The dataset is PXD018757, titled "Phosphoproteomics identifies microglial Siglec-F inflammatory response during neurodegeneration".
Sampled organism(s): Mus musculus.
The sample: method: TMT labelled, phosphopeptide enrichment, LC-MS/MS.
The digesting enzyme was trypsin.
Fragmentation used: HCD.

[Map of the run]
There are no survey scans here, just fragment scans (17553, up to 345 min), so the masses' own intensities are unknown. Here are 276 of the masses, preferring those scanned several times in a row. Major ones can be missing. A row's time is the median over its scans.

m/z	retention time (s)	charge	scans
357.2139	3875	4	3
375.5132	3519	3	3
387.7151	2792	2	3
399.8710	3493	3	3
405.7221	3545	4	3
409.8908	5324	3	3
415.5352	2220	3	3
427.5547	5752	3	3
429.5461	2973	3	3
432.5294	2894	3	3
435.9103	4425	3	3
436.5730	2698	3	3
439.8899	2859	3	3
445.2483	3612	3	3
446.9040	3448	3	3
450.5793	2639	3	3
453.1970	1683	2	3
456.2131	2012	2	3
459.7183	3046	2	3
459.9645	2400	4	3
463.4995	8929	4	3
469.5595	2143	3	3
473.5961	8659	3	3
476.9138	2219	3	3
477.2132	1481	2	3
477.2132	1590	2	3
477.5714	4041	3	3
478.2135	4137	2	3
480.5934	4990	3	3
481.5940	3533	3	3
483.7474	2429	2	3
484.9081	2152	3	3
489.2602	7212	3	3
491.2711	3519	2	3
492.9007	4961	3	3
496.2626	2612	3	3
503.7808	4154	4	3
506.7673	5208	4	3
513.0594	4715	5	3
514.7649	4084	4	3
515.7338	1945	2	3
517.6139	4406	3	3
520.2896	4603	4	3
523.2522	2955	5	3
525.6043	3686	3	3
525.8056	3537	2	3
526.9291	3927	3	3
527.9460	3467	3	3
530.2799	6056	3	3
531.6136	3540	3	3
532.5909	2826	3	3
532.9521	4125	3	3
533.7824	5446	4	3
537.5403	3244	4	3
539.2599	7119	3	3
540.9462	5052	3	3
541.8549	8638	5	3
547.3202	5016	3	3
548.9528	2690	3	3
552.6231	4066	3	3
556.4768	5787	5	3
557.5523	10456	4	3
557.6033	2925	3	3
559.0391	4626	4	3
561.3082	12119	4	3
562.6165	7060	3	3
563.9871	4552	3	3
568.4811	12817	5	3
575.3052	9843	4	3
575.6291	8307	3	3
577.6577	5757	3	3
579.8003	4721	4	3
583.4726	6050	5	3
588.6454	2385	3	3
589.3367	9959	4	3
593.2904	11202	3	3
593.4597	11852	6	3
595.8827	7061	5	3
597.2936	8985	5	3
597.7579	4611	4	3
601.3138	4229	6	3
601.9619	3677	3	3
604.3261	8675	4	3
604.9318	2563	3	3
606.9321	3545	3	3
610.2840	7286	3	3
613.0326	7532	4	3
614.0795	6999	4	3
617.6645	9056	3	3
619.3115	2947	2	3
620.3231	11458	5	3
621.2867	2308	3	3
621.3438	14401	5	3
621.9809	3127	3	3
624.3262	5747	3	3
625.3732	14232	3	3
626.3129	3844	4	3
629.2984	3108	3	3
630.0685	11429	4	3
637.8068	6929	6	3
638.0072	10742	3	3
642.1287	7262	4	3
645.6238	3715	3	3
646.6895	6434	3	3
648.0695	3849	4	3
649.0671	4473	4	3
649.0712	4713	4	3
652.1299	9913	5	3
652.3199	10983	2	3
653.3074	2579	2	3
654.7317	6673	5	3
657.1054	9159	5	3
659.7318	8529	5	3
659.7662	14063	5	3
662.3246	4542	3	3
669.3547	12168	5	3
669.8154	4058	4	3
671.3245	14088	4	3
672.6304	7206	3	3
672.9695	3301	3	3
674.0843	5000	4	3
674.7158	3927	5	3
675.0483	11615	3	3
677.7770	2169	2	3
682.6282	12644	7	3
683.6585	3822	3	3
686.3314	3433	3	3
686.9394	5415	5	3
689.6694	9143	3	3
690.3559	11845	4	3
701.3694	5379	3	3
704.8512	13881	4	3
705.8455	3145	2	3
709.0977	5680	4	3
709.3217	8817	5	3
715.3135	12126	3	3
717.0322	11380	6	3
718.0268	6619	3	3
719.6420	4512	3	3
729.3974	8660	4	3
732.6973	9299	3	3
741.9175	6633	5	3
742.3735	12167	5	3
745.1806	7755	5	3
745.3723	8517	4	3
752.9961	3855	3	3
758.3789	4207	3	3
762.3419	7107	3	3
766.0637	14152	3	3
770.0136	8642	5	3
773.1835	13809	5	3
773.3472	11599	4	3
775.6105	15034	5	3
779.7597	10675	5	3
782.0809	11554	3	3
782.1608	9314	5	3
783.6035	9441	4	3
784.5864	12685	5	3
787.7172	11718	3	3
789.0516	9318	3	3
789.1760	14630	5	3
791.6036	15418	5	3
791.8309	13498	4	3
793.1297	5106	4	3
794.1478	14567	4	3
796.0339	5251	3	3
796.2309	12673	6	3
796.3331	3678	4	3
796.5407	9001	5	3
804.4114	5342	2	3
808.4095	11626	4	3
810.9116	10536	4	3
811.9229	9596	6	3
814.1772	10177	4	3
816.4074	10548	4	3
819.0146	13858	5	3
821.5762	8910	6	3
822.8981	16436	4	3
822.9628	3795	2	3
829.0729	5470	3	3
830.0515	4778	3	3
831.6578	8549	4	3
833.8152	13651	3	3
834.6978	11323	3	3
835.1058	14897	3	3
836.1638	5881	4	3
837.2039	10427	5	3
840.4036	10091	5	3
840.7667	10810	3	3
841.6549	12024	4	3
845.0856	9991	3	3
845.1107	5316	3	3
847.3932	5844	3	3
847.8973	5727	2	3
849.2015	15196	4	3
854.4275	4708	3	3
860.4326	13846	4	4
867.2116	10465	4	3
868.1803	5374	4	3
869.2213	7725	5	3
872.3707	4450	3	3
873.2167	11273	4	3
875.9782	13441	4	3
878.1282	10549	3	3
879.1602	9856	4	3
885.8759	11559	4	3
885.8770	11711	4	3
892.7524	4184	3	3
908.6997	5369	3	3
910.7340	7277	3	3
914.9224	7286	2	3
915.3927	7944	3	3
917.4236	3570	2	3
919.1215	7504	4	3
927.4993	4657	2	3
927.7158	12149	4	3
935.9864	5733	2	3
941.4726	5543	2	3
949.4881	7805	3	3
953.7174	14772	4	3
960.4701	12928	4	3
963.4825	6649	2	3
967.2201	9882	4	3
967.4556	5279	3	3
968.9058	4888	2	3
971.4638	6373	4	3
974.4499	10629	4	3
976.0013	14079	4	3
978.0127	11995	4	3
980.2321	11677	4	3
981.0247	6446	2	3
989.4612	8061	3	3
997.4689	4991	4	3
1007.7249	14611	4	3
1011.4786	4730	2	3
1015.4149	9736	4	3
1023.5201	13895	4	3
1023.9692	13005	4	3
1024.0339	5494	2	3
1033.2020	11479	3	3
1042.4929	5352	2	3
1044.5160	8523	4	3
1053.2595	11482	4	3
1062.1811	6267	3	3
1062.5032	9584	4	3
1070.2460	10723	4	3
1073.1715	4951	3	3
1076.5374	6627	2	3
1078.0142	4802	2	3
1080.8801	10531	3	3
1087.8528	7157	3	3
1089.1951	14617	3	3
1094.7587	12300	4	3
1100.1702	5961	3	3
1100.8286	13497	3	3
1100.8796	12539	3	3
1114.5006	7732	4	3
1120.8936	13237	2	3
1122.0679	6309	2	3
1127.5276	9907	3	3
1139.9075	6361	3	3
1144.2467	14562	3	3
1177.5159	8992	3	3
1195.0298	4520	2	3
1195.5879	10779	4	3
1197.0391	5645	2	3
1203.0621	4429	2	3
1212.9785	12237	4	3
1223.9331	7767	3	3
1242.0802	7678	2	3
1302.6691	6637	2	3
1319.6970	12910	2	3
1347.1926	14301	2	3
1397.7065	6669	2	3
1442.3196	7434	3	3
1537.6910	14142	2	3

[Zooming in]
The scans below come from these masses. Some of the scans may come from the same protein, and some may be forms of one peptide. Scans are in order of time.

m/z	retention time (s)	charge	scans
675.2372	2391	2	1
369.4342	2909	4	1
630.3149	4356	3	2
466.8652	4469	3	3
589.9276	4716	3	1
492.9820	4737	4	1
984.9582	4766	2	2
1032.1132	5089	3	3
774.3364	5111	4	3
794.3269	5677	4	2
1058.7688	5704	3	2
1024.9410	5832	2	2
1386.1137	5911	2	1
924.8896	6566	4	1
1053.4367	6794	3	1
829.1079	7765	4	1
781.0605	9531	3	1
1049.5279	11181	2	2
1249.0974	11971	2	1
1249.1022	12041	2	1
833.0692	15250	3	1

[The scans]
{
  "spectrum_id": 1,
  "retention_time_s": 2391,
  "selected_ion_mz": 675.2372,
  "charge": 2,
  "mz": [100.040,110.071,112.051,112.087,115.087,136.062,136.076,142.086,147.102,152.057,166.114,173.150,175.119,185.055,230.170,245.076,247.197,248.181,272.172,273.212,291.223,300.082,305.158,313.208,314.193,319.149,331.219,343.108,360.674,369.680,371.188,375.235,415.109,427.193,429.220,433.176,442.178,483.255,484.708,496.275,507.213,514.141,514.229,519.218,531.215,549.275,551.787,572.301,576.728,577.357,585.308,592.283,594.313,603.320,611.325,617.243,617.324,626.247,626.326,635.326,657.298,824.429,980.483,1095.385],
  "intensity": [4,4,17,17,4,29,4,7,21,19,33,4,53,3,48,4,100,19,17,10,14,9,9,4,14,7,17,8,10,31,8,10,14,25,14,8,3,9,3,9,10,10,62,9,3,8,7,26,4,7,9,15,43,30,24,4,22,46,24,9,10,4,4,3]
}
Candidate: [+42.0106]-GDS[+79.9663]DDEYDRR
Confidence: 0.90
Protein: Serrate RNA effector molecule homolog (Srrt, Q99MR6)
Peak assignments: {"100.04": "b(1)", "112.09": "imm R-NH3", "136.08": "imm Y", "175.12": "y(1)", "313.21": "y(2)-H2O", "314.19": "y(2)-NH3", "331.22": "y(2)", "360.67": "y(5)-H2O++", "369.68": "y(5)++", "427.19": "y(6)++", "429.22": "y(3)-NH3", "484.71": "y(7)++", "514.14": "b(5)-H3PO4", "519.22": "y(8)-H3PO4++", "576.73": "y(9)-H3PO4++", "592.28": "y(4)-NH3", "626.25": "precursor-H3PO4++"}

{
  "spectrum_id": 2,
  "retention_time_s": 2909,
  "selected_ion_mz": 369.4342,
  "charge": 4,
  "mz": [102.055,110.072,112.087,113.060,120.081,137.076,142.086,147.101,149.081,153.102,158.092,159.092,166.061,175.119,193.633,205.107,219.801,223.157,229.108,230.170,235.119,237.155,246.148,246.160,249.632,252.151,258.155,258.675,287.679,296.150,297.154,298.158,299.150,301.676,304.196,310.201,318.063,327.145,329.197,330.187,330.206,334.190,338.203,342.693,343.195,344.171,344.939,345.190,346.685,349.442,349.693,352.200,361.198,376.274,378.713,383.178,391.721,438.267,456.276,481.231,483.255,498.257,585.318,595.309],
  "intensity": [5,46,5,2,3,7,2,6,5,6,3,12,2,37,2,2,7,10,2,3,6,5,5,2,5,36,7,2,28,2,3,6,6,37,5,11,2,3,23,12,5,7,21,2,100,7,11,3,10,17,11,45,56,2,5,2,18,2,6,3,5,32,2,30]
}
Candidate: [+229.1629]-RSET[+79.9663]PPHWR
Confidence: 0.99
Protein: Peptidyl-prolyl cis-trans isomerase G (Ppig, A2AR02)
Peak assignments: {"102.06": "imm E", "110.07": "imm H", "112.09": "imm R-NH3", "158.09": "y(1)-NH3", "159.09": "imm W", "175.12": "y(1)", "230.17": "intact tag", "235.12": "internal PH", "237.16": "b(2)++", "249.63": "y(3)++", "298.16": "y(4)++", "301.68": "b(3)++", "343.20": "b(4)-H3PO4++", "344.17": "y(2)-NH3", "344.94": "precursor-H3PO4++++", "345.19": "precursor-H3PO4++++ 13C", "346.69": "y(5)++", "361.20": "y(2)", "383.18": "b(4)-H2O++", "391.72": "b(5)-H3PO4++", "456.28": "b(2)-NH3", "481.23": "y(3)-NH3", "498.26": "y(3)", "585.32": "b(3)-NH3", "595.31": "y(4)"}

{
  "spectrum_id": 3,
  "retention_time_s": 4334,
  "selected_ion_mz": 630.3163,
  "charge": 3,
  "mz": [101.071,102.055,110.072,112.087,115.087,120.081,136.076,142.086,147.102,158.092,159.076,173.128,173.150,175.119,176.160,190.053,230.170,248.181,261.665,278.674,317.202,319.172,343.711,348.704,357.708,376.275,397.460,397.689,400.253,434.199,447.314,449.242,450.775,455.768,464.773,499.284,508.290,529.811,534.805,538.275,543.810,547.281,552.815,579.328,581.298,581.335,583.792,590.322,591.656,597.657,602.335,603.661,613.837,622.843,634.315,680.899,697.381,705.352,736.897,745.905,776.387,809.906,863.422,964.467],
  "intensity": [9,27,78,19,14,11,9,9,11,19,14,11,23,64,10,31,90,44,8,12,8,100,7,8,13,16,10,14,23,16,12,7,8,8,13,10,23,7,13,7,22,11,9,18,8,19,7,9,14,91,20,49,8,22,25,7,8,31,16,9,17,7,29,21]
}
Candidate: [+229.1629]-SRT[+79.9663]ASLTSAASIDGSR
Confidence: 0.65
Alternative assignments: [+229.1629]-SRTAS[+79.9663]LTSAASIDGSR (0.20); [+229.1629]-S[+79.9663]RTASLTSAASIDGSR (0.10)
Protein: Protein NDRG2 (Ndrg2, Q9QYG0)
Peak assignments (top candidate): {"112.09": "imm R-NH3", "158.09": "y(1)-NH3", "159.08": "internal AS", "175.12": "y(1)", "230.17": "intact tag", "278.67": "b(3)-H3PO4++", "317.20": "b(1)", "319.17": "y(3)", "357.71": "b(5)-H3PO4++", "397.69": "b(5)-H2O++", "434.20": "y(4)", "464.77": "b(7)-H3PO4++", "508.29": "b(8)-H3PO4++", "543.81": "b(9)-H3PO4++", "547.28": "y(5)", "579.33": "b(10)-H3PO4++", "583.79": "b(9)-H2O++", "597.66": "precursor-H3PO4+++", "622.84": "b(11)-H3PO4++", "634.32": "y(6)", "705.35": "y(7)", "736.90": "b(13)-H3PO4++", "776.39": "y(8)", "863.42": "y(9)", "964.47": "y(10)"}

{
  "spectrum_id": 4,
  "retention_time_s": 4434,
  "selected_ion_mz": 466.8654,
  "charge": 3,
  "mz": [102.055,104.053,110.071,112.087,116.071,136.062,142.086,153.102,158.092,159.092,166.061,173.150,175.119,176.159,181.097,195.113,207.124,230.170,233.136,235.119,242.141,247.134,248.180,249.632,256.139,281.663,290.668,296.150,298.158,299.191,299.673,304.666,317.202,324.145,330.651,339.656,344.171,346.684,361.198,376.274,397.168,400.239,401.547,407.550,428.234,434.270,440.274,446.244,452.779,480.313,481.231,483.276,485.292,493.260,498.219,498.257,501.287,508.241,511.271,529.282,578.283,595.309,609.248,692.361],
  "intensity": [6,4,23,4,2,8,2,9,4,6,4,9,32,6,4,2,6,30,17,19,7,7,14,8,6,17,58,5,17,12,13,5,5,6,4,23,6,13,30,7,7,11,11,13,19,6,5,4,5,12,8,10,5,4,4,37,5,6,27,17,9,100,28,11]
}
Against scan 2, this peptide measures about 76.13 Da lighter. The peaks in common include scan 2's y(1), y(2), y(3), y(3)++, y(4), y(4)++ and y(5)++.
Candidate: [+229.1629]-S[+79.9663]ET[+79.9663]PPHWR
Confidence: 0.99
Protein: Peptidyl-prolyl cis-trans isomerase G (Ppig, A2AR02)
Peak assignments: {"102.06": "imm E", "110.07": "imm H", "112.09": "imm R-NH3", "158.09": "y(1)-NH3", "159.09": "imm W", "175.12": "y(1)", "195.11": "internal PP", "207.12": "internal PH-CO", "230.17": "intact tag", "235.12": "internal PH", "249.63": "y(3)++", "296.15": "internal HW-CO", "298.16": "y(4)++", "324.15": "internal HW", "344.17": "y(2)-NH3", "346.68": "y(5)++", "361.20": "y(2)", "397.17": "b(1)", "428.23": "b(2)-H3PO4", "481.23": "y(3)-NH3", "498.22": "a(2)", "498.26": "y(3)", "578.28": "y(4)-NH3", "595.31": "y(4)", "609.25": "b(3)-H3PO4", "692.36": "y(5)"}

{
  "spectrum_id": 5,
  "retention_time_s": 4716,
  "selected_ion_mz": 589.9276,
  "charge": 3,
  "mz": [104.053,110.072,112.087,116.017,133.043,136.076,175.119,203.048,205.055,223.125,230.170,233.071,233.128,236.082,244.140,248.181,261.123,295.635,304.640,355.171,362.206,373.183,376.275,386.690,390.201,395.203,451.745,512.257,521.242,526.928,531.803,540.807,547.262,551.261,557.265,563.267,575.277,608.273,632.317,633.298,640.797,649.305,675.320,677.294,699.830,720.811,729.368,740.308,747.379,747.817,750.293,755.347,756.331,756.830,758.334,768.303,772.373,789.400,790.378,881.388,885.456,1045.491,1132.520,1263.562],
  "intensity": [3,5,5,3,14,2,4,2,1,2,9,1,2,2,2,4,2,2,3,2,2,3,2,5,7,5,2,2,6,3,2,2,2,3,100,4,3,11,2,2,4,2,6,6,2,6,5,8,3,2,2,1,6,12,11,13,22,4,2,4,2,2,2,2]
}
Candidate: [+229.1629]-C[+57.0215]MSC[+57.0215]LPYRES[+79.9663]R
Confidence: 0.99
Protein: Receptor-type tyrosine-protein phosphatase zeta (Ptprz1, B9EKR1)
Peak assignments: {"104.05": "imm M", "112.09": "imm R-NH3", "133.04": "imm C(cam)", "136.08": "imm Y", "175.12": "y(1)", "230.17": "intact tag", "233.13": "internal PY-CO", "236.08": "y(3)++", "244.14": "y(2)-H3PO4", "261.12": "internal PY", "362.21": "a(1)", "373.18": "y(3)-H3PO4", "390.20": "b(1)", "395.20": "y(6)-H3PO4++", "451.75": "y(7)-H3PO4++", "521.24": "b(2)", "557.27": "precursor-H3PO4+++", "575.28": "y(9)-H3PO4++", "608.27": "b(3)", "640.80": "b(8)-NH3++", "649.31": "b(8)++", "740.31": "a(4)", "750.29": "b(4)-H2O", "768.30": "b(4)", "789.40": "y(6)-H3PO4", "881.39": "b(5)"}

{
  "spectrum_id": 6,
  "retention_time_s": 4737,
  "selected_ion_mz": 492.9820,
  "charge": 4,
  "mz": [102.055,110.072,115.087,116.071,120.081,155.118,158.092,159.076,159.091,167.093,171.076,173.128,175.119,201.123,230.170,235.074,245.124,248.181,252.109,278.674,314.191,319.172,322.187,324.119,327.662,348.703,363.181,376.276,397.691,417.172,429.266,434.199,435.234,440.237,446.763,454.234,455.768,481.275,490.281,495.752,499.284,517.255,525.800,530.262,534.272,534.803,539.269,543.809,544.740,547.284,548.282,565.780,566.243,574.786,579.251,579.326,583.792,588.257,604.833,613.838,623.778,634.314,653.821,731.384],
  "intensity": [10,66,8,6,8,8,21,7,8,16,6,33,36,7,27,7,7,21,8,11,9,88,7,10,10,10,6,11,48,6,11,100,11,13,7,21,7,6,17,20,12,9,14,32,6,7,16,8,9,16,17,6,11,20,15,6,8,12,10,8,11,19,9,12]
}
Candidate: [+229.1629]-S[+79.9663]RTAS[+79.9663]LTSAASIDGSR
Confidence: 0.75
Alternative assignments: [+229.1629]-SRT[+79.9663]AS[+79.9663]LTSAASIDGSR (0.20)
Protein: Protein NDRG2 (Ndrg2, Q9QYG0)
Peak assignments (top candidate): {"158.09": "y(1)-NH3", "159.08": "internal SA", "173.13": "internal SI-CO", "175.12": "y(1)", "201.12": "internal SI", "230.17": "intact tag", "245.12": "y(2)-NH3", "278.67": "b(3)-H3PO4++", "314.19": "b(4)-H3PO4++", "319.17": "y(3)", "327.66": "b(3)++", "363.18": "b(4)++", "397.69": "b(5)-H3PO4++", "417.17": "y(4)-NH3", "434.20": "y(4)", "454.23": "b(6)-H3PO4++", "530.26": "y(5)-NH3", "544.74": "b(7)-H2O++", "547.28": "y(5)", "583.79": "b(9)-H3PO4++", "588.26": "b(8)-H2O++", "623.78": "b(9)-H2O++", "634.31": "y(6)"}

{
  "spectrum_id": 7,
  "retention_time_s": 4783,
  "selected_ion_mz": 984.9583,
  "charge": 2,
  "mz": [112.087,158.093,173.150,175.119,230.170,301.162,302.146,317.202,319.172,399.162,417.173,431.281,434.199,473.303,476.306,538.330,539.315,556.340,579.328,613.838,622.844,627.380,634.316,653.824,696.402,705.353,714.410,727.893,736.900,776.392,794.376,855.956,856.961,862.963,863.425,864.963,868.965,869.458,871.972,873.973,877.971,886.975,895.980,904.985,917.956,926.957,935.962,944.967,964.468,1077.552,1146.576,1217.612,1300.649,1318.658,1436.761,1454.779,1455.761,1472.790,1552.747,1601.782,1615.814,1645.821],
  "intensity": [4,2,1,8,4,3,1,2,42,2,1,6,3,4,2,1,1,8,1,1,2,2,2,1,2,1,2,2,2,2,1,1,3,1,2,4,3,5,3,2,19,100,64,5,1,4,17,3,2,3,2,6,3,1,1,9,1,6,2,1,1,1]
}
Candidate: [+229.1629]-SRT[+79.9663]AS[+79.9663]LTSAASIDGSR
Confidence: 0.80
Alternative assignments: [+229.1629]-S[+79.9663]RTAS[+79.9663]LTSAASIDGSR (0.15)
Protein: Protein NDRG2 (Ndrg2, Q9QYG0)
Peak assignments (top candidate): {"112.09": "imm R-NH3", "158.09": "y(1)-NH3", "175.12": "y(1)", "230.17": "intact tag", "301.16": "y(3)-H2O", "302.15": "y(3)-NH3", "317.20": "b(1)", "319.17": "y(3)", "417.17": "y(4)-NH3", "434.20": "y(4)", "473.30": "b(2)", "556.34": "b(3)-H3PO4", "627.38": "b(4)-H3PO4", "634.32": "y(6)", "705.35": "y(7)", "776.39": "y(8)", "794.38": "b(5)-H3PO4", "863.43": "y(9)", "935.96": "precursor-H3PO4++", "964.47": "y(10)", "1077.55": "y(11)", "1146.58": "y(12)-H3PO4", "1217.61": "y(13)-H3PO4", "1552.75": "b(13)-H3PO4"}

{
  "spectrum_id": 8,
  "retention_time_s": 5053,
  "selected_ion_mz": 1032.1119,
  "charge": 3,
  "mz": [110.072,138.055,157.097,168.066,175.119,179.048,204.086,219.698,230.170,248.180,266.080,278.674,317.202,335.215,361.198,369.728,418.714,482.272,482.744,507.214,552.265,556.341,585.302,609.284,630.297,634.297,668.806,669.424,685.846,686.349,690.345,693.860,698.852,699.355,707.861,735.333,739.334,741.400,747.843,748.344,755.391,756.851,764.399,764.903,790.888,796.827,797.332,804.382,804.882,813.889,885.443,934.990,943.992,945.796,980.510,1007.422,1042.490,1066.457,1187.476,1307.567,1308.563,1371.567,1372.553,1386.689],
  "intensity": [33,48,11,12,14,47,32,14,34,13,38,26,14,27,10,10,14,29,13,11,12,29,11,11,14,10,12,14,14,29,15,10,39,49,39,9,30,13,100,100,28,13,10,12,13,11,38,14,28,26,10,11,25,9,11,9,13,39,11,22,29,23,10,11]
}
Candidate: [+229.1629]-SRT[+79.9663]LS[+79.9663]QSSESGTLPSGPPGHTM[+15.9949]EVSC[+57.0215]
Confidence: 0.80
Alternative assignments: [+229.1629]-S[+79.9663]RTLS[+79.9663]QSSESGTLPSGPPGHTM[+15.9949]EVSC[+57.0215] (0.05)
Protein: Protein NDRG2 (Ndrg2, Q9QYG0)
Peak assignments (top candidate): {"110.07": "imm H", "179.05": "y(1)", "230.17": "intact tag", "266.08": "y(2)", "278.67": "b(3)-H3PO4++", "317.20": "b(1)", "335.22": "b(4)-H3PO4++", "418.71": "b(5)-H3PO4++", "482.74": "b(6)-H3PO4++", "556.34": "b(3)-H3PO4", "634.30": "b(9)-H3PO4++", "669.42": "b(4)-H3PO4", "756.85": "b(12)-H3PO4++", "796.83": "b(12)-H2O++", "1066.46": "y(10)-CH4SO", "1187.48": "y(11)", "1307.57": "y(13)-CH4SO", "1308.56": "y(13)-CH4SO 13C", "1371.57": "y(13)"}

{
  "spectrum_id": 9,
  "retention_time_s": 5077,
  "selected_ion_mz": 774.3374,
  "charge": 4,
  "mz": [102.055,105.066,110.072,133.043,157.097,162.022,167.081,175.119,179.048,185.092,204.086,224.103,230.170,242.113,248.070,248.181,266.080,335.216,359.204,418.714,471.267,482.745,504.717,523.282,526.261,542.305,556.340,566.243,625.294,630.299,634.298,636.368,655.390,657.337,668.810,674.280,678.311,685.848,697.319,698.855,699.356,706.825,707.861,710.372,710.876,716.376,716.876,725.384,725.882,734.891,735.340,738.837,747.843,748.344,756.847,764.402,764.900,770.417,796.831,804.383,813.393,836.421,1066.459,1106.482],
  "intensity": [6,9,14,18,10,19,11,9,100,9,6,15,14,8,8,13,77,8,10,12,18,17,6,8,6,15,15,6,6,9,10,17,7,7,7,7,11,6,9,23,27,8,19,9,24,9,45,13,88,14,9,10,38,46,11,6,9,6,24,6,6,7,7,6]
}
Candidate: [+229.1629]-SRT[+79.9663]LS[+79.9663]QSSESGTLPSGPPGHTM[+15.9949]EVSC[+57.0215]
Confidence: 0.45
Alternative assignments: [+229.1629]-S[+79.9663]RTLS[+79.9663]QSSESGTLPSGPPGHTM[+15.9949]EVSC[+57.0215] (0.45)
Protein: Protein NDRG2 (Ndrg2, Q9QYG0)
Peak assignments (top candidate): {"102.06": "imm E", "110.07": "imm H", "133.04": "imm C(cam)", "179.05": "y(1)", "224.10": "internal PSG-H2O", "230.17": "intact tag", "242.11": "internal PSG", "248.07": "y(2)-H2O", "266.08": "y(2)", "335.22": "b(4)-H3PO4++", "418.71": "b(5)-H3PO4++", "482.75": "b(6)-H3PO4++", "526.26": "b(7)-H3PO4++", "556.34": "b(3)-H3PO4", "566.24": "b(7)-H2O++", "634.30": "b(9)-H3PO4++", "674.28": "b(9)-H2O++", "756.85": "b(12)-H3PO4++", "796.83": "b(12)-H2O++", "813.39": "b(13)-H3PO4++", "836.42": "b(5)-H3PO4", "1066.46": "y(10)-CH4SO"}

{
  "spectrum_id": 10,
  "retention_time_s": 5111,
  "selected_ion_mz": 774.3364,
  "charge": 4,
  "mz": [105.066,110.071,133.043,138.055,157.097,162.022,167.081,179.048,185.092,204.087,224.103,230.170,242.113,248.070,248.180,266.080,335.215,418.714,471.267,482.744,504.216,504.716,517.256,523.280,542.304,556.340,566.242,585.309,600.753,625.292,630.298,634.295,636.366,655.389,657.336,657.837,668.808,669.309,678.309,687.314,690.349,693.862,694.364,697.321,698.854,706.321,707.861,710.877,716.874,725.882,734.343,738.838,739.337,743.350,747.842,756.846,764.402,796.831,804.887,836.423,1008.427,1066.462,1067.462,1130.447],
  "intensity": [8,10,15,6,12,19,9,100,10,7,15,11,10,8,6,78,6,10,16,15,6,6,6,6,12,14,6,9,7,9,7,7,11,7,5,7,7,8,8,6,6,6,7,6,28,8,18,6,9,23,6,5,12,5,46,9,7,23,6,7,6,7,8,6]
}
Candidate: [+229.1629]-S[+79.9663]RTLS[+79.9663]QSSESGTLPSGPPGHTM[+15.9949]EVSC[+57.0215]
Confidence: 0.50
Alternative assignments: [+229.1629]-SRT[+79.9663]LS[+79.9663]QSSESGTLPSGPPGHTM[+15.9949]EVSC[+57.0215] (0.40)
Protein: Protein NDRG2 (Ndrg2, Q9QYG0)
Peak assignments (top candidate): {"110.07": "imm H", "133.04": "imm C(cam)", "179.05": "y(1)", "224.10": "internal PSG-H2O", "230.17": "intact tag", "242.11": "internal PSG", "248.07": "y(2)-H2O", "266.08": "y(2)", "335.22": "b(4)-H3PO4++", "418.71": "b(5)-H3PO4++", "482.74": "b(6)-H3PO4++", "556.34": "b(3)-H3PO4", "566.24": "b(7)-H2O++", "634.30": "b(9)-H3PO4++", "706.32": "b(11)-H3PO4++", "756.85": "b(12)-H3PO4++", "796.83": "b(12)-H2O++", "836.42": "b(5)-H3PO4", "1066.46": "y(10)-CH4SO", "1067.46": "y(10)-CH4SO 13C", "1130.45": "y(10)"}

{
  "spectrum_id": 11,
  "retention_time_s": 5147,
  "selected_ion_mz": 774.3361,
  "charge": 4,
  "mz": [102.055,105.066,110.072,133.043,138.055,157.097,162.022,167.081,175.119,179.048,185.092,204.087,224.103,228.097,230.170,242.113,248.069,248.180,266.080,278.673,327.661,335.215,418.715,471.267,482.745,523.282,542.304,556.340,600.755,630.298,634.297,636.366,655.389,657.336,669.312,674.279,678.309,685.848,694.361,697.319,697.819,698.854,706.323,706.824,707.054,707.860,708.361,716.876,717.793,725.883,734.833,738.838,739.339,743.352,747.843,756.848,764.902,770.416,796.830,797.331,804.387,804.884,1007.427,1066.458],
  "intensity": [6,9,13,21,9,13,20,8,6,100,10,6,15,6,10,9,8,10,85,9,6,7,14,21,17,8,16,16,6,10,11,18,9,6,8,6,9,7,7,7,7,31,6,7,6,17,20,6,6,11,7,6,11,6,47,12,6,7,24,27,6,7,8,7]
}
Candidate: [+229.1629]-S[+79.9663]RTLS[+79.9663]QSSESGTLPSGPPGHTM[+15.9949]EVSC[+57.0215]
Confidence: 0.50
Alternative assignments: [+229.1629]-SRT[+79.9663]LS[+79.9663]QSSESGTLPSGPPGHTM[+15.9949]EVSC[+57.0215] (0.40)
Protein: Protein NDRG2 (Ndrg2, Q9QYG0)
Peak assignments (top candidate): {"102.06": "imm E", "110.07": "imm H", "133.04": "imm C(cam)", "157.10": "internal PS-CO", "167.08": "internal PS-H2O", "179.05": "y(1)", "185.09": "internal PS", "224.10": "internal PSG-H2O", "230.17": "intact tag", "242.11": "internal PSG", "248.07": "y(2)-H2O", "266.08": "y(2)", "278.67": "b(3)-H3PO4++", "327.66": "b(3)++", "335.22": "b(4)-H3PO4++", "418.72": "b(5)-H3PO4++", "482.75": "b(6)-H3PO4++", "556.34": "b(3)-H3PO4", "634.30": "b(9)-H3PO4++", "674.28": "b(9)-H2O++", "706.32": "b(11)-H3PO4++", "706.82": "b(11)-H3PO4++ 13C", "717.79": "b(10)-H2O++", "756.85": "b(12)-H3PO4++", "796.83": "b(12)-H2O++", "797.33": "b(12)-NH3++", "1066.46": "y(10)-CH4SO"}

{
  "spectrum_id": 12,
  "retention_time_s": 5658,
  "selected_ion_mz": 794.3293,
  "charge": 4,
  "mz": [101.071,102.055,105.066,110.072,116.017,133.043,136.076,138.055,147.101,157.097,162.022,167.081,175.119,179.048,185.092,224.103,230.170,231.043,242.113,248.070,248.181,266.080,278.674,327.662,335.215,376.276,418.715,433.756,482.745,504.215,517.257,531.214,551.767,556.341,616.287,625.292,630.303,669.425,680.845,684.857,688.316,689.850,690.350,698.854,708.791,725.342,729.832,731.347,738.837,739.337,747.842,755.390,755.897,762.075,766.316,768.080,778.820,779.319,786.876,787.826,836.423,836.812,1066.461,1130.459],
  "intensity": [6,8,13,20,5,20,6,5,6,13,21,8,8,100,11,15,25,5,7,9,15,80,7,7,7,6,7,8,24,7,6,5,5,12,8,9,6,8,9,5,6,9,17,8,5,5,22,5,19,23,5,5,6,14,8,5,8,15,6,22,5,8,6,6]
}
Candidate: [+229.1629]-S[+79.9663]RTLS[+79.9663]QS[+79.9663]SESGTLPSGPPGHTM[+15.9949]EVSC[+57.0215]
Confidence: 0.10
Alternative assignments: [+229.1629]-S[+79.9663]RTLS[+79.9663]QSSES[+79.9663]GTLPSGPPGHTM[+15.9949]EVSC[+57.0215] (0.10); [+229.1629]-S[+79.9663]RTLS[+79.9663]QSS[+79.9663]ESGTLPSGPPGHTM[+15.9949]EVSC[+57.0215] (0.10); [+229.1629]-SRT[+79.9663]LS[+79.9663]QS[+79.9663]SESGTLPSGPPGHTM[+15.9949]EVSC[+57.0215] (0.10); something unlisted (0.60)
Protein: Protein NDRG2 (Ndrg2, Q9QYG0), if the peptide is right
Peak assignments (top candidate): {"101.07": "imm Q", "102.06": "imm E", "110.07": "imm H", "133.04": "imm C(cam)", "179.05": "y(1)", "224.10": "internal PSG-H2O", "230.17": "intact tag", "242.11": "internal PSG", "248.07": "y(2)-H2O", "266.08": "y(2)", "278.67": "b(3)-H3PO4++", "327.66": "b(3)++", "335.22": "b(4)-H3PO4++", "418.72": "b(5)-H3PO4++", "482.75": "b(6)-H3PO4++", "556.34": "b(3)-H3PO4", "669.43": "b(4)-H3PO4", "836.42": "b(5)-H3PO4", "836.81": "b(12)-H2O++", "1066.46": "y(10)-CH4SO", "1130.46": "y(10)"}

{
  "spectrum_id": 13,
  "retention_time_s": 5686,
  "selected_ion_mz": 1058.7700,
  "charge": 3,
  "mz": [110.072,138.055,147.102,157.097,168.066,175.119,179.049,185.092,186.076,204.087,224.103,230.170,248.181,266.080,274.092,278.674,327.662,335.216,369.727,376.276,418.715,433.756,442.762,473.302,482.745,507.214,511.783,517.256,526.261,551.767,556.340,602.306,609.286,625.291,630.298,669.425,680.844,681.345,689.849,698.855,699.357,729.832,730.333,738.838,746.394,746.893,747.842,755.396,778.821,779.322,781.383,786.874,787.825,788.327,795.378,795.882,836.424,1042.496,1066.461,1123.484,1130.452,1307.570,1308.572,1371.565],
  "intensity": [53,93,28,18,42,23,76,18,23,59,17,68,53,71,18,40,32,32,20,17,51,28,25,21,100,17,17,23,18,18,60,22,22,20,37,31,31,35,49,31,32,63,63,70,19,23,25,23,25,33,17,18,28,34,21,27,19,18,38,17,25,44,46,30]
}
Candidate: [+229.1629]-SRT[+79.9663]LS[+79.9663]QSSES[+79.9663]GTLPSGPPGHTM[+15.9949]EVSC[+57.0215]
Confidence: 0.30
Alternative assignments: [+229.1629]-SRT[+79.9663]LS[+79.9663]QSS[+79.9663]ESGTLPSGPPGHTM[+15.9949]EVSC[+57.0215] (0.25); [+229.1629]-SRT[+79.9663]LS[+79.9663]QSSESGT[+79.9663]LPSGPPGHTM[+15.9949]EVSC[+57.0215] (0.20); something unlisted (0.25)
Protein: Protein NDRG2 (Ndrg2, Q9QYG0), if the peptide is right
Peak assignments (top candidate): {"110.07": "imm H", "179.05": "y(1)", "230.17": "intact tag", "266.08": "y(2)", "278.67": "b(3)-H3PO4++", "327.66": "b(3)++", "335.22": "b(4)-H3PO4++", "418.72": "b(5)-H3PO4++", "473.30": "b(2)", "482.75": "b(6)-H3PO4++", "526.26": "b(7)-H3PO4++", "556.34": "b(3)-H3PO4", "669.43": "b(4)-H3PO4", "836.42": "b(5)-H3PO4", "1066.46": "y(10)-CH4SO", "1123.48": "y(11)-CH4SO", "1130.45": "y(10)", "1307.57": "y(13)-CH4SO", "1308.57": "y(13)-CH4SO 13C", "1371.57": "y(13)"}

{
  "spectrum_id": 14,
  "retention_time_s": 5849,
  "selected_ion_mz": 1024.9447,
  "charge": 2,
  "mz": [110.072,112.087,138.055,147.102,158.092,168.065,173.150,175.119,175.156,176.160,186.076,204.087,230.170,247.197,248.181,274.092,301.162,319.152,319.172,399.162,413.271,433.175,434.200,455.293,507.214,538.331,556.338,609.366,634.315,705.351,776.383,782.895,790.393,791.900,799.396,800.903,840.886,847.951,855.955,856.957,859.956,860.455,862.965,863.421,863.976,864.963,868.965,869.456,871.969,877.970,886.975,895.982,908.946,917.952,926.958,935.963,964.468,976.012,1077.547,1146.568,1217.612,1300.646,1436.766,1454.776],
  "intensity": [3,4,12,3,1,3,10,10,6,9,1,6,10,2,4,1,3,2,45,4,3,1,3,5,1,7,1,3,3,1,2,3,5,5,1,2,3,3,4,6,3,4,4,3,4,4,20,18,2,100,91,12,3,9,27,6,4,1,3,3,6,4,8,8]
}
Candidate: [+229.1629]-S[+79.9663]RT[+79.9663]AS[+79.9663]LTSAASIDGSR
Confidence: 0.98
Protein: Protein NDRG2 (Ndrg2, Q9QYG0)
Peak assignments: {"112.09": "imm R-NH3", "158.09": "y(1)-NH3", "175.12": "y(1)", "230.17": "intact tag", "301.16": "y(3)-H2O", "319.17": "y(3)", "434.20": "y(4)", "455.29": "b(2)-H3PO4", "634.32": "y(6)", "705.35": "y(7)", "776.38": "y(8)", "863.42": "y(9)", "964.47": "y(10)", "1077.55": "y(11)", "1146.57": "y(12)-H3PO4", "1217.61": "y(13)-H3PO4"}

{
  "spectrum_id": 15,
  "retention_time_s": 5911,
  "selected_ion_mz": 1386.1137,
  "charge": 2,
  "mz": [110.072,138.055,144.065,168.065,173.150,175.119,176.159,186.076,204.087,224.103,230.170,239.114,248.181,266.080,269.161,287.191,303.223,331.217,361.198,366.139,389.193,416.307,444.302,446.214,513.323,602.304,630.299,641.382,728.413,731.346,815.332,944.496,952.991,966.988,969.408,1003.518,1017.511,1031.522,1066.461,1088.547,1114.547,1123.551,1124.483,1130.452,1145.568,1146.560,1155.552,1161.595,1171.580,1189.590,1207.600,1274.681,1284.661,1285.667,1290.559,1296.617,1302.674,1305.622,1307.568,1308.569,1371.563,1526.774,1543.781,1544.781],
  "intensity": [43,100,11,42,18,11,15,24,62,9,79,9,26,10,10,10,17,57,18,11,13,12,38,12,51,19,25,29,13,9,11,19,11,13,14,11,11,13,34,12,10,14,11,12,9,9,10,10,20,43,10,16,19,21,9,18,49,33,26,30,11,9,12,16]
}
Candidate: [+229.1629]-TLS[+79.9663]QSSESGTLPSGPPGHTM[+15.9949]EVSC[+57.0215]
Confidence: 0.75
Alternative assignments: [+229.1629]-TLSQS[+79.9663]SESGTLPSGPPGHTM[+15.9949]EVSC[+57.0215] (0.05); [+229.1629]-TLSQSS[+79.9663]ESGTLPSGPPGHTM[+15.9949]EVSC[+57.0215] (0.05)
Protein: Protein NDRG2 (Ndrg2, Q9QYG0)
Peak assignments (top candidate): {"110.07": "imm H", "230.17": "intact tag", "266.08": "y(2)", "303.22": "a(1)", "331.22": "b(1)", "389.19": "internal PPGH", "416.31": "a(2)", "444.30": "b(2)", "513.32": "b(3)-H3PO4", "641.38": "b(4)-H3PO4", "728.41": "b(5)-H3PO4", "815.33": "y(7)-CH4SO", "944.50": "b(7)-H3PO4", "969.41": "y(9)-CH4SO", "1031.52": "b(8)-H3PO4", "1066.46": "y(10)-CH4SO", "1088.55": "b(9)-H3PO4", "1130.45": "y(10)", "1189.59": "b(10)-H3PO4", "1302.67": "b(11)-H3PO4", "1307.57": "y(13)-CH4SO", "1308.57": "y(13)-CH4SO 13C", "1371.56": "y(13)", "1543.78": "b(14)-H3PO4", "1544.78": "b(14)-H3PO4 13C"}

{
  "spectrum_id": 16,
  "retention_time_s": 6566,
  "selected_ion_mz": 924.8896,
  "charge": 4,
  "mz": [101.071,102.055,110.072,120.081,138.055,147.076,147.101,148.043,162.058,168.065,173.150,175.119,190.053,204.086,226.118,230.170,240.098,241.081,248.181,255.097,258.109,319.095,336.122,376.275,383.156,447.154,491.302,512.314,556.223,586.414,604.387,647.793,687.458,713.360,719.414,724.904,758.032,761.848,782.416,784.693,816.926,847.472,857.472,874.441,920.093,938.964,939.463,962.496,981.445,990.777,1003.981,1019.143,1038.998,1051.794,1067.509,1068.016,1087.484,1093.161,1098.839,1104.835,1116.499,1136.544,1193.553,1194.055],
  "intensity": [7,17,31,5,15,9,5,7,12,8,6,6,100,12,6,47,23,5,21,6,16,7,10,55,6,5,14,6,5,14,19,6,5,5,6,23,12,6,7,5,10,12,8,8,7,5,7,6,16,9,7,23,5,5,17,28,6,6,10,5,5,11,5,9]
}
Candidate: [+229.1629]-RGS[+79.9663]PGGVEMNVELPQQEGDDDDDEDEEAAAGR
Confidence: 0.60
Alternative assignments: [+229.1629]-NC[+57.0215]VDHDEC[+57.0215]TTTNM[+15.9949]C[+57.0215]LNGMC[+57.0215]INEDGSFK[+229.1629] (0.05); something unlisted (0.35)
Protein: BLOC-1-related complex subunit 6 (Borcs6, Q9D6W8), if the peptide is right
Peak assignments (top candidate): {"101.07": "imm Q", "102.06": "imm E", "175.12": "y(1)", "230.17": "intact tag", "512.31": "b(3)-H3PO4", "647.79": "b(10)++", "761.85": "b(12)++"}

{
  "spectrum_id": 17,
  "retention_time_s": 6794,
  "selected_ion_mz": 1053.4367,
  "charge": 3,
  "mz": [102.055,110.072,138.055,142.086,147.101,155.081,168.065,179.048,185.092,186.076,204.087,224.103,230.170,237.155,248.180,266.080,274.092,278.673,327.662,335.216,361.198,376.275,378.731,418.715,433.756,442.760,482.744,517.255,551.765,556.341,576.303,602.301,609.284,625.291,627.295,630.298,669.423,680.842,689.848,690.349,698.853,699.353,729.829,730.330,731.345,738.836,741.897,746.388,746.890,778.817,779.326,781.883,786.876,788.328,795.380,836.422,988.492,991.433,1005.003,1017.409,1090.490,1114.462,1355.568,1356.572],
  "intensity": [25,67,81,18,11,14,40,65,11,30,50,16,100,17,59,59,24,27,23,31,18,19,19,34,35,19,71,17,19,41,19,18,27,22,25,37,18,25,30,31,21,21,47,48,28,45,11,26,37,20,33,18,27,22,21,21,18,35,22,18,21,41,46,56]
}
Candidate: [+229.1629]-SRT[+79.9663]LS[+79.9663]QSS[+79.9663]ESGTLPSGPPGHTMEVSC[+57.0215]
Confidence: 0.15
Alternative assignments: [+229.1629]-SRT[+79.9663]LS[+79.9663]QSSES[+79.9663]GTLPSGPPGHTMEVSC[+57.0215] (0.15); [+229.1629]-SRT[+79.9663]LS[+79.9663]QS[+79.9663]SESGTLPSGPPGHTMEVSC[+57.0215] (0.10); [+229.1629]-SRT[+79.9663]LS[+79.9663]QSSESGT[+79.9663]LPSGPPGHTMEVSC[+57.0215] (0.10); something unlisted (0.50)
Protein: Protein NDRG2 (Ndrg2, Q9QYG0), if the peptide is right
Peak assignments (top candidate): {"102.06": "imm E", "110.07": "imm H", "179.05": "y(1)", "230.17": "intact tag", "237.16": "b(2)++", "266.08": "y(2)", "278.67": "b(3)-H3PO4++", "327.66": "b(3)++", "335.22": "b(4)-H3PO4++", "418.72": "b(5)-H3PO4++", "482.74": "b(6)-H3PO4++", "556.34": "b(3)-H3PO4", "669.42": "b(4)-H3PO4", "836.42": "b(5)-H3PO4", "1017.41": "y(9)", "1114.46": "y(10)", "1355.57": "y(13)", "1356.57": "y(13) 13C"}

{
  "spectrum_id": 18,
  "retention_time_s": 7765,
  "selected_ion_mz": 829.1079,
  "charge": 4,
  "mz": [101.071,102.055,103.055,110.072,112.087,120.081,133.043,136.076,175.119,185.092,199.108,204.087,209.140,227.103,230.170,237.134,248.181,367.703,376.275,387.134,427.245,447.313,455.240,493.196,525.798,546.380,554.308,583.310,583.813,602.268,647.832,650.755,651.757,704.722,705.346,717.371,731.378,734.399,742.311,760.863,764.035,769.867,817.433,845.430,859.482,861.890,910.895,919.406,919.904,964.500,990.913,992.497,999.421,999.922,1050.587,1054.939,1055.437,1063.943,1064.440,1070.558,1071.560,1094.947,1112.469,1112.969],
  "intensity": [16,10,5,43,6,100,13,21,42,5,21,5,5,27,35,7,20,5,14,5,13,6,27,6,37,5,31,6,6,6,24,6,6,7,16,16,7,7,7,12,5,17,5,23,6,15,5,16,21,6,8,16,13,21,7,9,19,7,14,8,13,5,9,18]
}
Candidate: unknown

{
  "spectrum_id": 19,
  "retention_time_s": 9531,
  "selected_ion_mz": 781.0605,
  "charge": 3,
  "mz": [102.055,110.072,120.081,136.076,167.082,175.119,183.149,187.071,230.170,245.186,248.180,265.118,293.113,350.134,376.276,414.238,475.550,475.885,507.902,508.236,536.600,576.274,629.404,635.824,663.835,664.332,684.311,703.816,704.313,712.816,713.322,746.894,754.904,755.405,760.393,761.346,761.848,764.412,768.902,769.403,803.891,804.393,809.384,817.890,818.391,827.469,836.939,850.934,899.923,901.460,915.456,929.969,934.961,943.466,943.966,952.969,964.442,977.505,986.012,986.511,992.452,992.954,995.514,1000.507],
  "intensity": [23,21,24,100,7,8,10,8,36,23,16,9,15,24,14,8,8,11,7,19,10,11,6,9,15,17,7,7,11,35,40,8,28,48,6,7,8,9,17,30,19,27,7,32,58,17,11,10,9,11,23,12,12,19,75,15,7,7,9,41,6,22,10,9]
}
Candidate: [+229.1629]-SRRES[+79.9663]PESEGPIYEGLIL
Confidence: 0.98
Protein: Vacuolar protein sorting-associated protein 35 (Vps35, Q9EQH3)
Peak assignments: {"102.06": "imm E", "136.08": "imm Y", "230.17": "intact tag", "245.19": "y(2)", "350.13": "internal YEG", "414.24": "b(5)-H3PO4++", "576.27": "b(7)++", "629.40": "b(3)", "663.84": "b(10)-H3PO4++", "664.33": "b(10)-H3PO4++ 13C", "684.31": "b(9)++", "703.82": "b(10)-H2O++", "704.31": "b(10)-NH3++", "712.82": "b(10)++", "713.32": "b(10)++ 13C", "761.35": "b(11)++", "761.85": "b(11)++ 13C", "768.90": "b(12)-H3PO4++", "769.40": "b(12)-H3PO4++ 13C", "809.38": "b(12)-NH3++", "817.89": "b(12)++", "818.39": "b(12)++ 13C", "827.47": "b(5)-H3PO4", "943.47": "b(15)-H3PO4++", "992.45": "b(15)++"}

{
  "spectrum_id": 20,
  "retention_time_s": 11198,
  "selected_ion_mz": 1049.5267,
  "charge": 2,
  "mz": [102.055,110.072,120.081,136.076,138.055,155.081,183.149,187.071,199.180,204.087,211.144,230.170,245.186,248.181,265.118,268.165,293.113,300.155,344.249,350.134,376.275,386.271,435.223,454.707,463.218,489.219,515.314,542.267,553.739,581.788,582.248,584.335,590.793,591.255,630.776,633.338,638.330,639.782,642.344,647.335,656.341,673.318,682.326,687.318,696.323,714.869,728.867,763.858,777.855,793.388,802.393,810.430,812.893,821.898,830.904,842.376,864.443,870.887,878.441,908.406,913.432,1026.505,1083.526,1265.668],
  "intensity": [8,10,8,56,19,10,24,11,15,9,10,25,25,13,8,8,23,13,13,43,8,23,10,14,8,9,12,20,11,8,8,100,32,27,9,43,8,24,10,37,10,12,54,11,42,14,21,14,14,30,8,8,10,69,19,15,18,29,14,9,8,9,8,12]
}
Relative to scan 19, the neutral mass is about 243.12 Da lighter. The peaks in common include scan 19's y(2). Shifted by that mass, divided by the ion's charge: scan 19's b(10)++ to 591.26 (b(8)++ here), b(11)++ to 639.78 (b(9)++ here), b(12)++ to 696.32 (b(10)++ here), b(15)++ to 870.89 (b(13)++ here).
Candidate: [+229.1629]-RES[+79.9663]PESEGPIYEGLIL
Confidence: 0.99
Protein: Vacuolar protein sorting-associated protein 35 (Vps35, Q9EQH3)
Peak assignments: {"102.06": "imm E", "136.08": "imm Y", "155.08": "internal GP", "183.15": "internal PI-CO", "187.07": "internal EG", "211.14": "internal PI", "230.17": "intact tag", "245.19": "y(2)", "265.12": "internal YE-CO", "268.17": "internal GPI", "293.11": "internal YE", "300.16": "internal EGL", "350.13": "internal YEG", "386.27": "b(1)", "463.22": "internal IYEG", "515.31": "b(2)", "542.27": "b(8)-H3PO4++", "582.25": "b(8)-H2O++", "584.34": "b(3)-H3PO4", "590.79": "b(9)-H3PO4++", "591.26": "b(8)++", "630.78": "b(9)-H2O++", "639.78": "b(9)++", "647.34": "b(10)-H3PO4++", "687.32": "b(10)-H2O++", "696.32": "b(10)++", "728.87": "b(11)-H3PO4++", "777.86": "b(11)++", "793.39": "b(12)-H3PO4++", "810.43": "b(5)-H3PO4", "821.90": "b(13)-H3PO4++", "842.38": "b(12)++", "870.89": "b(13)++", "878.44": "b(14)-H3PO4++", "908.41": "b(5)", "1026.51": "b(7)-H3PO4", "1083.53": "b(8)-H3PO4"}

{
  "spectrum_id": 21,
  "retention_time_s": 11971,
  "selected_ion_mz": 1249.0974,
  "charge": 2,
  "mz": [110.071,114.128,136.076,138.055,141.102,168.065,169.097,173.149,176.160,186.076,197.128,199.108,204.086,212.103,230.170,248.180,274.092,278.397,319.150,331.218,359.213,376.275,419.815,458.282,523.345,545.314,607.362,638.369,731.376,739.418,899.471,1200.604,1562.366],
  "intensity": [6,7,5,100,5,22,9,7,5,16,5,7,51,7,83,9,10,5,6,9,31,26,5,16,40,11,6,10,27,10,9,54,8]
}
Candidate: [+229.1629]-EVSADVS[+79.9663]EEENFLTDFK[+229.1629]
Confidence: 0.95
Protein: Receptor-type tyrosine-protein phosphatase zeta (Ptprz1, B9EKR1)
Peak assignments: {"230.17": "intact tag", "331.22": "a(1)", "359.21": "b(1)", "376.28": "y(1)", "458.28": "b(2)", "523.35": "y(2)", "545.31": "b(3)", "638.37": "y(3)", "731.38": "b(5)", "739.42": "y(4)", "899.47": "b(7)-H3PO4"}

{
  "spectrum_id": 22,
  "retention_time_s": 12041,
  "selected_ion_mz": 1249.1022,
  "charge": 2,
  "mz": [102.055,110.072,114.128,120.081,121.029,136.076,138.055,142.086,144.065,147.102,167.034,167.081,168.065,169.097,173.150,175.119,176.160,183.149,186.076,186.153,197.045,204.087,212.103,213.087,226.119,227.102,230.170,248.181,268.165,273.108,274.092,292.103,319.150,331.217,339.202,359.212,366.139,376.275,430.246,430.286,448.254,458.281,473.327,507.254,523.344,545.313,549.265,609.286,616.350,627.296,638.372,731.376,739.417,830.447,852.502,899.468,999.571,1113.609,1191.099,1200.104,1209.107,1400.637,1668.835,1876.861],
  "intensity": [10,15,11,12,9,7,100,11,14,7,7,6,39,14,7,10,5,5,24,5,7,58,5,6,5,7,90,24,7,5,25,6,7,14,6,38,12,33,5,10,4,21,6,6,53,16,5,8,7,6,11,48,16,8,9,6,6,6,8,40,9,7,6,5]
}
Same precursor as scan 21. The peaks in common include that scan's b(1), b(2), b(3), b(5), y(1), y(2), y(3) and y(4).
Candidate: [+229.1629]-EVSADVS[+79.9663]EEENFLTDFK[+229.1629]
Confidence: 0.99
Protein: Receptor-type tyrosine-protein phosphatase zeta (Ptprz1, B9EKR1)
Peak assignments: {"102.06": "imm E", "120.08": "imm F", "230.17": "intact tag", "331.22": "a(1)", "359.21": "b(1)", "376.28": "y(1)", "430.29": "a(2)", "458.28": "b(2)", "523.34": "y(2)", "545.31": "b(3)", "616.35": "b(4)", "638.37": "y(3)", "731.38": "b(5)", "739.42": "y(4)", "830.45": "b(6)", "852.50": "y(5)", "899.47": "b(7)-H3PO4", "999.57": "y(6)", "1113.61": "y(7)", "1200.10": "precursor-H3PO4++", "1400.64": "b(11)-H3PO4", "1668.84": "y(12)-H3PO4", "1876.86": "b(15)-H3PO4"}

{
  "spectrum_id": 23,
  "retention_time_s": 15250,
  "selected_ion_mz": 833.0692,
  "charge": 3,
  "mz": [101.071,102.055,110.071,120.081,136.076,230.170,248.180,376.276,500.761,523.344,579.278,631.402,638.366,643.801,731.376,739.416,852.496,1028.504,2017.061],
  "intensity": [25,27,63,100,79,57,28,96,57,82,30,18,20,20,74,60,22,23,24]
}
Same neutral mass as scan 22, at another charge, but 53 min later. Recurring here: scan 22's b(5), y(1), y(2), y(3), y(4) and y(5).
Candidate: [+229.1629]-EVSADVS[+79.9663]EEENFLTDFK[+229.1629]
Confidence: 0.90
Protein: Receptor-type tyrosine-protein phosphatase zeta (Ptprz1, B9EKR1)
Peak assignments: {"102.06": "imm E", "120.08": "imm F", "230.17": "intact tag", "376.28": "y(1)", "523.34": "y(2)", "638.37": "y(3)", "731.38": "b(5)", "739.42": "y(4)", "852.50": "y(5)", "1028.50": "b(8)-H3PO4"}

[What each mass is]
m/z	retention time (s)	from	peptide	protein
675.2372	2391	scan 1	[+42.0106]-GDS[+79.9663]DDEYDRR	Srrt
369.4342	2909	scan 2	[+229.1629]-RSET[+79.9663]PPHWR	Ppig
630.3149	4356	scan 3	[+229.1629]-SRT[+79.9663]ASLTSAASIDGSR (site uncertain)	Ndrg2
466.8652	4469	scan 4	[+229.1629]-S[+79.9663]ET[+79.9663]PPHWR	Ppig
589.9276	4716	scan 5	[+229.1629]-C[+57.0215]MSC[+57.0215]LPYRES[+79.9663]R	Ptprz1
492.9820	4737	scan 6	[+229.1629]-S[+79.9663]RTAS[+79.9663]LTSAASIDGSR (site uncertain)	Ndrg2
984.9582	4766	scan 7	[+229.1629]-SRT[+79.9663]AS[+79.9663]LTSAASIDGSR (site uncertain)	Ndrg2
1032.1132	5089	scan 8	[+229.1629]-SRT[+79.9663]LS[+79.9663]QSSESGTLPSGPPGHTM[+15.9949]EVSC[+57.0215] (site uncertain)	Ndrg2
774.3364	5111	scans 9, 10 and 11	[+229.1629]-S[+79.9663]RTLS[+79.9663]QSSESGTLPSGPPGHTM[+15.9949]EVSC[+57.0215] (site uncertain)	Ndrg2
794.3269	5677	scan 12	[+229.1629]-S[+79.9663]RTLS[+79.9663]QS[+79.9663]SESGTLPSGPPGHTM[+15.9949]EVSC[+57.0215] (only a guess)	Ndrg2, if the peptide is right
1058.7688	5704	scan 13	[+229.1629]-SRT[+79.9663]LS[+79.9663]QSSES[+79.9663]GTLPSGPPGHTM[+15.9949]EVSC[+57.0215] (only a guess)	Ndrg2, if the peptide is right
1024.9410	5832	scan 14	[+229.1629]-S[+79.9663]RT[+79.9663]AS[+79.9663]LTSAASIDGSR	Ndrg2
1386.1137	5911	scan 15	[+229.1629]-TLS[+79.9663]QSSESGTLPSGPPGHTM[+15.9949]EVSC[+57.0215] (site uncertain)	Ndrg2
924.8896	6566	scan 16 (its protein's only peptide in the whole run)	[+229.1629]-RGS[+79.9663]PGGVEMNVELPQQEGDDDDDEDEEAAAGR (uncertain)	Borcs6, if the peptide is right (rests on one peptide)
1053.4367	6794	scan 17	[+229.1629]-SRT[+79.9663]LS[+79.9663]QSS[+79.9663]ESGTLPSGPPGHTMEVSC[+57.0215] (only a guess)	Ndrg2, if the peptide is right
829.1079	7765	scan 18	unassigned	-
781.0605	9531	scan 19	[+229.1629]-SRRES[+79.9663]PESEGPIYEGLIL	Vps35
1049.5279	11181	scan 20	[+229.1629]-RES[+79.9663]PESEGPIYEGLIL	Vps35
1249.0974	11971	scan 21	[+229.1629]-EVSADVS[+79.9663]EEENFLTDFK[+229.1629]	Ptprz1
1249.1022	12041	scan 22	[+229.1629]-EVSADVS[+79.9663]EEENFLTDFK[+229.1629]	Ptprz1
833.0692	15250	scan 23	[+229.1629]-EVSADVS[+79.9663]EEENFLTDFK[+229.1629]	Ptprz1

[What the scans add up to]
- Scans 2 and 4: 2 peptides of Peptidyl-prolyl cis-trans isomerase G (Ppig, A2AR02). These scans cover residues 353-361 of its 752 residues.
- Scans 3, 6, 7, 8, 9, 10, 11, 14 and 15: 3 peptides of Protein NDRG2 (Ndrg2, Q9QYG0). These scans cover residues 328-343 and 346-371 of its 371 residues. Scans 12, 13 and 17 may belong here too.
- Scans 5, 21, 22 and 23: 2 peptides of Receptor-type tyrosine-protein phosphatase zeta (Ptprz1, B9EKR1). These scans cover residues 570-586 and 1448-1458 of its 2312 residues.
- Scans 19 and 20: 2 peptides of Vacuolar protein sorting-associated protein 35 (Vps35, Q9EQH3). These scans cover residues 779-796 of its 796 residues.